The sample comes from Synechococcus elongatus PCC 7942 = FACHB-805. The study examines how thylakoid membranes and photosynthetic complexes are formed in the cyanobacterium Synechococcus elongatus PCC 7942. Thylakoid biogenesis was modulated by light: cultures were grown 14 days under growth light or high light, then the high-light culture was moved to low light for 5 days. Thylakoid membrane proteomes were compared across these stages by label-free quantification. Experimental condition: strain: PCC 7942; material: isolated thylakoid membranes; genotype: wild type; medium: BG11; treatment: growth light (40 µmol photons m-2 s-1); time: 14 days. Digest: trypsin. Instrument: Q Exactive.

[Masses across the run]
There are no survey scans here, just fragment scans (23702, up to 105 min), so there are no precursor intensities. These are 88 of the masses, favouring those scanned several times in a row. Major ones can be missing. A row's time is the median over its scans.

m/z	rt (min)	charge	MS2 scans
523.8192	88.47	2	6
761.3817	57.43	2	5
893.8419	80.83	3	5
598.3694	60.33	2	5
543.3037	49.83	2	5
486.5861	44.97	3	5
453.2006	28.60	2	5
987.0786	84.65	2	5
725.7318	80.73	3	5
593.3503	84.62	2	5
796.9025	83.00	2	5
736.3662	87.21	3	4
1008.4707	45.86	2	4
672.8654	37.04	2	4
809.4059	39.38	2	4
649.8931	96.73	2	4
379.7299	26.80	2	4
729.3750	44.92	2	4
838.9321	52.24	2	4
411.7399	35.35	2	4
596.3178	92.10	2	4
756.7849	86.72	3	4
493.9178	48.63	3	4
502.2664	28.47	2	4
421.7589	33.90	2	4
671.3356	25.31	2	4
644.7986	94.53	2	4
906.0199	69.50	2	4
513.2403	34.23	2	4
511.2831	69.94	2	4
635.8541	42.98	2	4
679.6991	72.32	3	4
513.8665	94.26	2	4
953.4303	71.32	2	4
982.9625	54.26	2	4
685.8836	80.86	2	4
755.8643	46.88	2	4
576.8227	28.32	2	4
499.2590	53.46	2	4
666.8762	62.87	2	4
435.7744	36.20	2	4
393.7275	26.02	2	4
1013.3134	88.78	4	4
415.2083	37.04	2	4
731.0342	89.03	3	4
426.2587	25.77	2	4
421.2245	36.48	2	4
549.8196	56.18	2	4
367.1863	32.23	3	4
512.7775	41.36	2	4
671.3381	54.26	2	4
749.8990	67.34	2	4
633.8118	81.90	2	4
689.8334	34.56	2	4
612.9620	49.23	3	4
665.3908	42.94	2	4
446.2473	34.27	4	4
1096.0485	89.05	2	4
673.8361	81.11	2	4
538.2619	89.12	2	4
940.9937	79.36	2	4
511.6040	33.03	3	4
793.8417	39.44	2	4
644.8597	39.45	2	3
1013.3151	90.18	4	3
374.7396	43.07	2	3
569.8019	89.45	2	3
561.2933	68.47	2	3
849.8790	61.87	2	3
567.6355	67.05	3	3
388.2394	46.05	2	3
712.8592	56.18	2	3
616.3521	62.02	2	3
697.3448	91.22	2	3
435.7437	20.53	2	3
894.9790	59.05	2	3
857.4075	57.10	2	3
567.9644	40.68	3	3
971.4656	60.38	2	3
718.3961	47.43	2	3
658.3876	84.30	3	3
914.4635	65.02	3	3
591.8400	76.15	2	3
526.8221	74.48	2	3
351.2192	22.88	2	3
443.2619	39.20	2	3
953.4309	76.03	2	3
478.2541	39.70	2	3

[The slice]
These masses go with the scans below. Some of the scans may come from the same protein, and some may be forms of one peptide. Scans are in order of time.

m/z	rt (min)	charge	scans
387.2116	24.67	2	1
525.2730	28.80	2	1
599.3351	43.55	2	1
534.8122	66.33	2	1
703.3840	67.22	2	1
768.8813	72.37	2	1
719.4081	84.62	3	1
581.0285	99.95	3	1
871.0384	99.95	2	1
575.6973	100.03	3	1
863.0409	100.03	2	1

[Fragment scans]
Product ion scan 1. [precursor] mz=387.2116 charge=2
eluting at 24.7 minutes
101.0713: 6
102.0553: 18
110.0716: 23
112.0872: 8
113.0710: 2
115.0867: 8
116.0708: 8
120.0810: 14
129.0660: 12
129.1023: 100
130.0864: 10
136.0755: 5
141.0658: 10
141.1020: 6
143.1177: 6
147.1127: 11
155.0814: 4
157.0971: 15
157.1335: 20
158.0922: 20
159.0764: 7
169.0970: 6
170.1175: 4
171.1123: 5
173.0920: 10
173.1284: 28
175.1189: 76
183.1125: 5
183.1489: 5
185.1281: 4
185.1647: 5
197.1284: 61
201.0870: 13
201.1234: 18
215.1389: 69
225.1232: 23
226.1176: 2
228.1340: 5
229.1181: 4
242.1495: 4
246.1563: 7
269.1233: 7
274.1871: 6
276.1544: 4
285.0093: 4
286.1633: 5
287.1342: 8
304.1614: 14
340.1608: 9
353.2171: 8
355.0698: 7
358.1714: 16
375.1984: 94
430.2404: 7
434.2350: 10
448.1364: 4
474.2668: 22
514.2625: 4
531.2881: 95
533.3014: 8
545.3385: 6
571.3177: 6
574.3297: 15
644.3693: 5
Annotation: y1 +R at 175.1189; y2 +E at 304.1614; y3 +A at 375.1984; y4 +V at 474.2668; y5 +G at 531.2881; y6 +L at 644.3693; y1-17 at 158.0922; y2-17 at 287.1342; y3-17 at 358.1714; y5-17 at 514.2625; b2-18 at 225.1232; a1 at 102.0553; a2 at 215.1389; GV-28 internal at 129.1023; LG-28 internal at 143.1177; GV internal at 157.0971; LG internal at 171.1123; AE-28 internal at 173.0920; AE internal at 201.0870; GVA internal at 228.1340; imm(R-17) at 112.0872
Putative peptide: ELGVAER
Probability correct: 98%
Alternatives: n/a
Source protein: Na+/H+ antiporter (Synpcc7942_0811, Q31Q26)

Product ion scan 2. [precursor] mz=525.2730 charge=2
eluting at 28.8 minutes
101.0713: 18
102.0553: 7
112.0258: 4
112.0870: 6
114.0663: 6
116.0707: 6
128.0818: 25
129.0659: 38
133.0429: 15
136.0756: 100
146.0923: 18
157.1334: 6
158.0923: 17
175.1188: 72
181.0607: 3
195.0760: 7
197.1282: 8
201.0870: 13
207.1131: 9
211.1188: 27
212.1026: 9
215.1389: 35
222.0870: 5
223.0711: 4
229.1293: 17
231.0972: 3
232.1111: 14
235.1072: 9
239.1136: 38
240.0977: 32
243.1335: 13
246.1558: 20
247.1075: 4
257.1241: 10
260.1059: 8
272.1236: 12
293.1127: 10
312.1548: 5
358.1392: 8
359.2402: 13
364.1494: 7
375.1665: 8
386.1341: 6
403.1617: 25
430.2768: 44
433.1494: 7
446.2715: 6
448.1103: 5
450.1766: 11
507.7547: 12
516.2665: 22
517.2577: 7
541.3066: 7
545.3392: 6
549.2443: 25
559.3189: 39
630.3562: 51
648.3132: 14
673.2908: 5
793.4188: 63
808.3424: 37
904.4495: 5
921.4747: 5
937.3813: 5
Annotation: y1 +R at 175.1188; y2 +A at 246.1558; y3 +I at 359.2402; y4 +A at 430.2768; y5 +E at 559.3189; y6 +A at 630.3562; y7 +Y at 793.4188; y8 +Q at 921.4747; b2 +QQ at 257.1241; y1-17 at 158.0923; y5-18 at 541.3066; y8-17 at 904.4495; b2-18 at 239.1136; b2-17 at 240.0977; b3-17 at 403.1617; b6-18 at 673.2908; a1 at 101.0713; a2 at 229.1293; p-18^2+ at 516.2665; AE internal at 201.0870; YA-28 internal at 207.1131; YA internal at 235.1072; AEA internal at 272.1236; YAE internal at 364.1494; imm(E) at 102.0553; imm(R-17) at 112.0870; imm(Y) at 136.0756
Putative peptide: QQYAEAIAR
Probability correct: 99%
Alternatives: n/a
Source protein: Na+/H+ antiporter (Synpcc7942_0811, Q31Q26)

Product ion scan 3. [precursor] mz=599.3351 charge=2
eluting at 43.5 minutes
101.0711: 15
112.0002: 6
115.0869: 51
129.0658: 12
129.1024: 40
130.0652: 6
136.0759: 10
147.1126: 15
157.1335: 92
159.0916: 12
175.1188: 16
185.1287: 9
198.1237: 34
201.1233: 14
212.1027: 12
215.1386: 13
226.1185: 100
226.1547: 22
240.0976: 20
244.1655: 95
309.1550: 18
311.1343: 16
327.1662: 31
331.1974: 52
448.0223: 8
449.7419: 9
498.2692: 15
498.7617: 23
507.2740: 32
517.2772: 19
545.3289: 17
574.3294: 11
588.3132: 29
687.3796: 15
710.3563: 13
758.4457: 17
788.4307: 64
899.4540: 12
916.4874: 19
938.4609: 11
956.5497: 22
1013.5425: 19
Annotation: y1 +K at 147.1126; y2 +P at 244.1655; y3 +S at 331.1974; y4 +W at 517.2772; y5 +A at 588.3132; y6 +V at 687.3796; y7 +T at 788.4307; y8 +Q at 916.4874; y9 +P at 1013.5425; y9^2+ at 507.2740; b2 +AI at 185.1287; y1-18 at 129.1024; y2-18 at 226.1547; y8-17 at 899.4540; y8-18^2+ at 449.7419; y9-18^2+ at 498.2692; y9-17^2+ at 498.7617; a2 at 157.1335; PQ-28 internal at 198.1237; TV internal at 201.1233; PQ internal at 226.1185; PQT-18 internal at 309.1550; PQT internal at 327.1662; imm(Q) at 101.0711; imm(W) at 159.0916
Putative peptide: AIPQTVAWSPK
Probability correct: 99%
Alternatives: n/a
Source protein: Photosystem I reaction center subunit PsaK (psaK, Q31PR9)

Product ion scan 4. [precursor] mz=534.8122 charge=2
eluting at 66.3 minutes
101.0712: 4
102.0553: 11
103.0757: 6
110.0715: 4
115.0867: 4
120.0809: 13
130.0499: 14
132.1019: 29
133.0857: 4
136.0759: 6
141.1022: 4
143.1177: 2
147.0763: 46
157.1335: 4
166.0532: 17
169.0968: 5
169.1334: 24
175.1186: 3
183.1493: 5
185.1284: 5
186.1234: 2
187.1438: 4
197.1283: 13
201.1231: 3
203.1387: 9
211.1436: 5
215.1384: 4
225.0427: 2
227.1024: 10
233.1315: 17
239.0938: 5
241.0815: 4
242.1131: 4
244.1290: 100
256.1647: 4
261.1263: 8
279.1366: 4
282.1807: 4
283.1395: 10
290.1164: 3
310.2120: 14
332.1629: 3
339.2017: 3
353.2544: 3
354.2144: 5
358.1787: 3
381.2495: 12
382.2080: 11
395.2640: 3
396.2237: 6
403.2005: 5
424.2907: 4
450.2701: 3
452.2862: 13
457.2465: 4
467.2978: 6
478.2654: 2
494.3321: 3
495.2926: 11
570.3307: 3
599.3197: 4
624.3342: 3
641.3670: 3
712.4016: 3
Annotation: y1 +Q at 147.0763; y2 +P at 244.1290; b2 +M(ox)L at 261.1263; b3 +P at 358.1787; b4 +V at 457.2465; b5 +L at 570.3307; b6 +A at 641.3670; b7 +A at 712.4016; y1-17 at 130.0499; y2-17 at 227.1024; y3-18 at 339.2017; b2-64 at 197.1283; a2 at 233.1315; LAA internal at 256.1647; AIP internal at 282.1807; LPV internal at 310.2120; PVLA internal at 381.2495; PVLAA internal at 452.2862; imm(Q) at 101.0712
Putative peptide: M(ox)LPVLAAIPQ
Probability correct: 99%
Alternatives: n/a
Source protein: Photosystem I reaction center subunit PsaK (psaK, Q31PR9)

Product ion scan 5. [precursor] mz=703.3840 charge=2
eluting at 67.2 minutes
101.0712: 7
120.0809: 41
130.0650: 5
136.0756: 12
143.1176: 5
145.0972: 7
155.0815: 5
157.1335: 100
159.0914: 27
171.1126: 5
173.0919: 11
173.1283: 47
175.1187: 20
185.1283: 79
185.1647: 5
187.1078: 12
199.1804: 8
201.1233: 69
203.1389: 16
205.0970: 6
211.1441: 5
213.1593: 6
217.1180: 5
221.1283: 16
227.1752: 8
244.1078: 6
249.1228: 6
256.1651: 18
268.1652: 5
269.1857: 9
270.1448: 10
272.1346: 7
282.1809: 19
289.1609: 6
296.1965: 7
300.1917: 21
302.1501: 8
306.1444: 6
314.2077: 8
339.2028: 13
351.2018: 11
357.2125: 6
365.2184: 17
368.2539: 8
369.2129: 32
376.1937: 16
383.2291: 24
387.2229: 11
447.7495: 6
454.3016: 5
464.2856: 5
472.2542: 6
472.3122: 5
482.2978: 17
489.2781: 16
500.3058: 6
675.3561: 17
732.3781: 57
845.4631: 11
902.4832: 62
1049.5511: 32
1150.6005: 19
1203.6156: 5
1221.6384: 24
Annotation: y1 +R at 175.1187; y2 +N at 289.1609; y3 +S at 376.1937; y4 +L at 489.2781; y5 +W at 675.3561; y6 +G at 732.3781; y7 +L at 845.4631; y8 +G at 902.4832; y9 +F at 1049.5511; y10 +T at 1150.6005; y11 +A at 1221.6384; b2 +AI at 185.1283; b3 +A at 256.1651; b4 +T at 357.2125; y2-17 at 272.1346; y4-17 at 472.2542; y11-18 at 1203.6156; b4-18 at 339.2028; a2 at 157.1335; GL-28 internal at 143.1176; AT-28 internal at 145.0972; AT-18 internal at 155.0815; GL internal at 171.1126; AT internal at 173.0919; LS-28 internal at 173.1283; LS internal at 201.1233; FG internal at 205.0970; TF-28 internal at 221.1283; GW internal at 244.1078; TF internal at 249.1228; TFG internal at 306.1444; imm(F) at 120.0809; imm(W) at 159.0914
Putative peptide: AIATFGLGWLSNR
Probability correct: 99%
Alternatives: n/a
Source protein: Na+/H+ antiporter (Synpcc7942_0811, Q31Q26)

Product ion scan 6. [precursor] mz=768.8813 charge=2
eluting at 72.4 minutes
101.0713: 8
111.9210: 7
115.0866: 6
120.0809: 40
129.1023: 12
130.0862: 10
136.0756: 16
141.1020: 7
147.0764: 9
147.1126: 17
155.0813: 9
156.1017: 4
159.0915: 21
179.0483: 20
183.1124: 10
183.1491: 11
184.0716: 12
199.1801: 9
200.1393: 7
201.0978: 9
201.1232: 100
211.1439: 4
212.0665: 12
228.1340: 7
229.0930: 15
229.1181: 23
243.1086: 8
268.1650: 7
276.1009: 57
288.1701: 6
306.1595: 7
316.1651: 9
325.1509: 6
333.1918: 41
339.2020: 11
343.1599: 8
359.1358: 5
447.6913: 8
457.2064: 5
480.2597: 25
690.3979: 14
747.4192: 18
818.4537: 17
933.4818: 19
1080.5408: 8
Annotation: y1 +K at 147.1126; y2 +W at 333.1918; y3 +F at 480.2597; y5 +PL at 690.3979; y6 +G at 747.4192; y7 +A at 818.4537; y8 +D at 933.4818; y9 +F at 1080.5408; b2 +DL at 229.1181; b3 +N at 343.1599; b4 +N at 457.2064; y1-18 at 129.1023; y1-17 at 130.0862; y2-17 at 316.1651; b3-18 at 325.1509; a2 at 201.1232; GP internal at 155.0813; PL-28 internal at 183.1491; LN-28 internal at 200.1393; NN-28 internal at 201.0978; PL internal at 211.1439; LN internal at 228.1340; NN internal at 229.0930; GPL internal at 268.1650; AGPL internal at 339.2020; imm(F) at 120.0809; imm(W) at 159.0915
Putative peptide: DLNNFDAGPLFWK
Probability correct: 99%
Alternatives: n/a
Source protein: Bicarbonate-binding protein CmpA (cmpA, P39660)

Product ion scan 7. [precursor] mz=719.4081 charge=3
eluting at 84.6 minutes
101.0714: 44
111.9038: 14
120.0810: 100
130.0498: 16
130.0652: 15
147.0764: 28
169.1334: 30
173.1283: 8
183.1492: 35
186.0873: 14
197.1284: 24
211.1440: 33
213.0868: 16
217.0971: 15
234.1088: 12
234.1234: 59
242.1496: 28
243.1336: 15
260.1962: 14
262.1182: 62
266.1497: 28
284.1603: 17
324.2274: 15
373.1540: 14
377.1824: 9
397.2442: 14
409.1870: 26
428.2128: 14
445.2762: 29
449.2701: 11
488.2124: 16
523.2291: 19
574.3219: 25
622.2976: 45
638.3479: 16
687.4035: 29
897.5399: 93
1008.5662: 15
Annotation: y2 +IK at 260.1962; y4 +GQ at 445.2762; y5 +E at 574.3219; y6 +L at 687.4035; y8 +PI at 897.5399; y8^2+ at 449.2701; b2 +NF at 262.1182; b3 +F at 409.1870; b4 +N at 523.2291; b5 +V at 622.2976; y9-17 at 1008.5662; a2 at 234.1234; VP-28 internal at 169.1334; PI-28 internal at 183.1492; GQ internal at 186.0873; VP internal at 197.1284; PI internal at 211.1440; LQ internal at 242.1496; LE internal at 243.1336; PVS-18 internal at 266.1497; PVS internal at 284.1603; PIL internal at 324.2274; PVSI internal at 397.2442; LEGQ internal at 428.2128; PILEGQ internal at 638.3479; imm(Q) at 101.0714; imm(F) at 120.0810
Putative peptide: NFFNVPVSILQPILEGQIK
Probability correct: 99%
Alternatives: n/a
Source protein: Bicarbonate-binding protein CmpA (cmpA, P39660)

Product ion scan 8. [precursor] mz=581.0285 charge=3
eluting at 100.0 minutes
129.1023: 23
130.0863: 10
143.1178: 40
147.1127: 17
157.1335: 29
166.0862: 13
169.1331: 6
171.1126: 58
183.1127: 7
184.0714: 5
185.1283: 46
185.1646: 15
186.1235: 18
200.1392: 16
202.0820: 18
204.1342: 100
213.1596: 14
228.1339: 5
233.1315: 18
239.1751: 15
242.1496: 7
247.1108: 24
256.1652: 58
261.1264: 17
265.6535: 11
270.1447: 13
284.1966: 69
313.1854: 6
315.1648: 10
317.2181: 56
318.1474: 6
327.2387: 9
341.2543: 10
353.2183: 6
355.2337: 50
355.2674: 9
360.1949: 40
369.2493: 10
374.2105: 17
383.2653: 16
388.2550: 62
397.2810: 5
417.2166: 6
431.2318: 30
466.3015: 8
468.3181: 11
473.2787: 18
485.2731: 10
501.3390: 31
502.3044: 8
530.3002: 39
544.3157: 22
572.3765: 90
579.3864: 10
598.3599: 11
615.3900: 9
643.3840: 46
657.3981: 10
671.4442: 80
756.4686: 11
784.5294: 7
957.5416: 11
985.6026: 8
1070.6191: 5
Annotation: y1 +K at 147.1127; y2 +G at 204.1342; y3 +I at 317.2181; y4 +A at 388.2550; y5 +I at 501.3390; y6 +A at 572.3765; y7 +V at 671.4442; y8 +I at 784.5294; y10 +SN at 985.6026; b2 +VA at 171.1126; b3 +L at 284.1966; b4 +V at 383.2653; b5 +M(ox) at 530.3002; b6 +I at 643.3840; b7 +L at 756.4686; b9 +SN at 957.5416; b10 +I at 1070.6191; y1-18 at 129.1023; y1-17 at 130.0863; y2-18 at 186.1235; b5-64 at 466.3015; b6-64 at 579.3864; a2 at 143.1178; a4 at 355.2674; a5 at 502.3044; a6 at 615.3900; AL-28 internal at 157.1335; SN-18 internal at 184.0714; AL internal at 185.1283; LV-28 internal at 185.1646; NI-28 internal at 200.1392; SN internal at 202.0820; LV internal at 213.1596; NI internal at 228.1339; M(ox)I-28 internal at 233.1315; AIG internal at 242.1496; VM(ox) internal at 247.1108; AIA internal at 256.1652; M(ox)I internal at 261.1264; LSN internal at 315.1648; VAIA internal at 355.2337; LVM(ox) internal at 360.1949; AIAI internal at 369.2493; M(ox)IL internal at 374.2105; IVAI internal at 397.2810; ALVM(ox) internal at 431.2318; LVM(ox)I internal at 473.2787
Putative peptide: VALVM(ox)ILSNIVAIAIGK
Probability correct: 99%
Alternatives: n/a
Source protein: Photosystem I reaction center subunit PsaK (psaK, Q31PR9)

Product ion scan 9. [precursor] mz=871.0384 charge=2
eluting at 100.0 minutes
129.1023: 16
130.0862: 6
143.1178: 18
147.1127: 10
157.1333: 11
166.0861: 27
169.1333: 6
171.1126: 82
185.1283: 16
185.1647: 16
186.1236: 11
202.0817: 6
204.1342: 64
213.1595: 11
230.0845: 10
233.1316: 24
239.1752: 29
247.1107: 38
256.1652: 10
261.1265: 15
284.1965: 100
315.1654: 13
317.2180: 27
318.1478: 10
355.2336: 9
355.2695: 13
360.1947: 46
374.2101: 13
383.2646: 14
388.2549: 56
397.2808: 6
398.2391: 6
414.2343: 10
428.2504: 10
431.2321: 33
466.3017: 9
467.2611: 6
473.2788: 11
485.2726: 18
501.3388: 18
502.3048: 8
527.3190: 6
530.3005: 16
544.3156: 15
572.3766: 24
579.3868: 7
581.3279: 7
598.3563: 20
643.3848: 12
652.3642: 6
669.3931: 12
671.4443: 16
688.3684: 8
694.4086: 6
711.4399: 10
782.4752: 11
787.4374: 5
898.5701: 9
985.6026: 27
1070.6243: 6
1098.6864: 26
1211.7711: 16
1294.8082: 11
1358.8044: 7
The same neutral mass as scan 8, at another charge and at about the same time. Recurring here: scan 8's y1, y2, y3, y4, y5, y6, y7 and y10.
Annotation: y1 +K at 147.1127; y2 +G at 204.1342; y3 +I at 317.2180; y4 +A at 388.2549; y5 +I at 501.3388; y6 +A at 572.3766; y7 +V at 671.4443; y9 +NI at 898.5701; y10 +S at 985.6026; y11 +L at 1098.6864; y12 +I at 1211.7711; y13 +M(ox) at 1358.8044; b2 +VA at 171.1126; b3 +L at 284.1965; b4 +V at 383.2646; b5 +M(ox) at 530.3005; b6 +I at 643.3848; b10 at 1070.6243; y1-18 at 129.1023; y1-17 at 130.0862; y2-18 at 186.1236; y13-64 at 1294.8082; b5-64 at 466.3017; b6-64 at 579.3868; a2 at 143.1178; a4 at 355.2695; a5 at 502.3048; AL-28 internal at 157.1333; AL internal at 185.1283; LV-28 internal at 185.1647; SN internal at 202.0817; LV internal at 213.1595; M(ox)I-28 internal at 233.1316; VM(ox) internal at 247.1107; AIA internal at 256.1652; M(ox)I internal at 261.1265; LSN internal at 315.1654; VAIA internal at 355.2336; LVM(ox) internal at 360.1947; M(ox)IL internal at 374.2101; IVAI internal at 397.2808; NIVA internal at 398.2391; SNIV internal at 414.2343; ILSN internal at 428.2504; ALVM(ox) internal at 431.2321; LVM(ox)I internal at 473.2788
Putative peptide: VALVM(ox)ILSNIVAIAIGK
Probability correct: 99%
Alternatives: n/a
Source protein: Photosystem I reaction center subunit PsaK (psaK, Q31PR9)

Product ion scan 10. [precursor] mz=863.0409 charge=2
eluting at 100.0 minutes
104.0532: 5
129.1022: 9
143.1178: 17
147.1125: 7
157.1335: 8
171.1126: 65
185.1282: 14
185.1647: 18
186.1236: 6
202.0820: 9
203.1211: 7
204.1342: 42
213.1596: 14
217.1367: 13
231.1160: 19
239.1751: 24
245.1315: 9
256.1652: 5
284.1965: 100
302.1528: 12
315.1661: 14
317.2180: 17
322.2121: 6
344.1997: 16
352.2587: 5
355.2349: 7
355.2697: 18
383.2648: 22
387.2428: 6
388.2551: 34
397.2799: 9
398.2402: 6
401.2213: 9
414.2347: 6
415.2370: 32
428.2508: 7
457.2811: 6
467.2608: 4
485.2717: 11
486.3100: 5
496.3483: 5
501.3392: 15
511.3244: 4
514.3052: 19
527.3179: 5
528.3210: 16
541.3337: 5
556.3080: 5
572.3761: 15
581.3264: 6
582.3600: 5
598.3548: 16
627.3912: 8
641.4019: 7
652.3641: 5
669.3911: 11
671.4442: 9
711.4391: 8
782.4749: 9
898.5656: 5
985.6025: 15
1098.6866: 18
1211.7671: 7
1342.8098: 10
Relative to scan 9, the neutral mass is about 16.00 Da lighter. Recurring here: scan 9's y4, y5, y6, y7, y9, y10, y11 and y12. Moved by the same mass: that scan's b5 to 514.3052, b6 to 627.3912, y13 to 1342.8098.
Annotation: y1 +K at 147.1125; y2 +G at 204.1342; y3 +I at 317.2180; y4 +A at 388.2551; y5 +I at 501.3392; y6 +A at 572.3761; y7 +V at 671.4442; y9 +NI at 898.5656; y10 +S at 985.6025; y11 +L at 1098.6866; y12 +I at 1211.7671; y13 +M at 1342.8098; b2 +VA at 171.1126; b3 +L at 284.1965; b4 +V at 383.2648; b5 +M at 514.3052; b6 +I at 627.3912; y1-18 at 129.1022; y2-18 at 186.1236; y11-17^2+ at 541.3337; a2 at 143.1178; a4 at 355.2697; a5 at 486.3100; AL-28 internal at 157.1335; AL internal at 185.1282; LV-28 internal at 185.1647; SN internal at 202.0820; VM-28 internal at 203.1211; LV internal at 213.1596; MI-28 internal at 217.1367; VM internal at 231.1160; MI internal at 245.1315; AIA internal at 256.1652; LSN internal at 315.1661; LVM internal at 344.1997; VAIA internal at 355.2349; IVAI internal at 397.2799; NIVA internal at 398.2402; SNIV internal at 414.2347; ALVM internal at 415.2370; ILSN internal at 428.2508; LVMI internal at 457.2811; imm(M) at 104.0532
Putative peptide: VALVMILSNIVAIAIGK
Probability correct: 99%
Alternatives: n/a
Source protein: Photosystem I reaction center subunit PsaK (psaK, Q31PR9)

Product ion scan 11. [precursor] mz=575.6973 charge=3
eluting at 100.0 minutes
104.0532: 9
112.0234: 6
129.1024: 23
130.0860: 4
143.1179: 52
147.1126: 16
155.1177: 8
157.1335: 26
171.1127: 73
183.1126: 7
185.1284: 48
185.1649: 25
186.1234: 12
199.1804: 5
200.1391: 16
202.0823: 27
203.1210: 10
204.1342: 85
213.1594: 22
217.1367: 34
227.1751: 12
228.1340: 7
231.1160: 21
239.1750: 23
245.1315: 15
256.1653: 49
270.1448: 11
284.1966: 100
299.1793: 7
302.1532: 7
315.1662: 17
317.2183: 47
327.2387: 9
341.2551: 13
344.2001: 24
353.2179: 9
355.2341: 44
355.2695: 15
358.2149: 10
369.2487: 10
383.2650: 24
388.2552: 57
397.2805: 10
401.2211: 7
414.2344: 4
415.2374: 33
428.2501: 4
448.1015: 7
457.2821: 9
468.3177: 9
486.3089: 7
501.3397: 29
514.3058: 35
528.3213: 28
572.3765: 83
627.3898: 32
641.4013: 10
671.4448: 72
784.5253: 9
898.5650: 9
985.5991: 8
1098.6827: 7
Same neutral mass as scan 10, at another charge and at about the same time. Shared peaks include that scan's y3, y4, y5, y6, y7, y9, y10 and y11.
Annotation: y1 +K at 147.1126; y2 +G at 204.1342; y3 +I at 317.2183; y4 +A at 388.2552; y5 +I at 501.3397; y6 +A at 572.3765; y7 +V at 671.4448; y8 +I at 784.5253; y9 +N at 898.5650; y10 +S at 985.5991; y11 +L at 1098.6827; b2 +VA at 171.1127; b3 +L at 284.1966; b4 +V at 383.2650; b5 +M at 514.3058; b6 +I at 627.3898; y1-18 at 129.1024; y1-17 at 130.0860; y2-18 at 186.1234; a2 at 143.1179; a4 at 355.2695; a5 at 486.3089; AL-28 internal at 157.1335; AL internal at 185.1284; LV-28 internal at 185.1649; IL-28 internal at 199.1804; NI-28 internal at 200.1391; SN internal at 202.0823; VM-28 internal at 203.1210; LV internal at 213.1594; MI-28 internal at 217.1367; IL internal at 227.1751; NI internal at 228.1340; VM internal at 231.1160; MI internal at 245.1315; AIA internal at 256.1653; LSN internal at 315.1662; LVM internal at 344.2001; VAIA internal at 355.2341; MIL internal at 358.2149; AIAI internal at 369.2487; IVAI internal at 397.2805; SNIV internal at 414.2344; ALVM internal at 415.2374; ILSN internal at 428.2501; LVMI internal at 457.2821; imm(M) at 104.0532
Putative peptide: VALVMILSNIVAIAIGK
Probability correct: 99%
Alternatives: n/a
Source protein: Photosystem I reaction center subunit PsaK (psaK, Q31PR9)

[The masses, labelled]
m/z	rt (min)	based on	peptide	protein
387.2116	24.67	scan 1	ELGVAER	Na+/H+ antiporter (Q31Q26)
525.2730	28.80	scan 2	QQYAEAIAR	Na+/H+ antiporter (Q31Q26)
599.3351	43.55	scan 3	AIPQTVAWSPK	psaK
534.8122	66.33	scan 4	M(ox)LPVLAAIPQ	psaK
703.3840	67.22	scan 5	AIATFGLGWLSNR	Na+/H+ antiporter (Q31Q26)
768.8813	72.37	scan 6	DLNNFDAGPLFWK	cmpA
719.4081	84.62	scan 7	NFFNVPVSILQPILEGQIK	cmpA
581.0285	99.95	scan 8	VALVM(ox)ILSNIVAIAIGK	psaK
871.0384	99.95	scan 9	VALVM(ox)ILSNIVAIAIGK	psaK
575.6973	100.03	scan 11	VALVMILSNIVAIAIGK	psaK
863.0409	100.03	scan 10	VALVMILSNIVAIAIGK	psaK

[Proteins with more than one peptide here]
- Scans 1, 2 and 5: 3 peptides of Na+/H+ antiporter (Synpcc7942_0811, Q31Q26). These scans cover residues 149-155, 325-337 and 414-422 of its 527 residues.
- Scans 3, 4, 8, 9, 10 and 11: 3 peptides of Photosystem I reaction center subunit PsaK (psaK, Q31PR9). These scans cover residues 1-34 of its 84 residues.
- Scans 6 and 7: 2 peptides of Bicarbonate-binding protein CmpA (cmpA, P39660). These scans cover residues 315-333 and 340-352 of its 450 residues.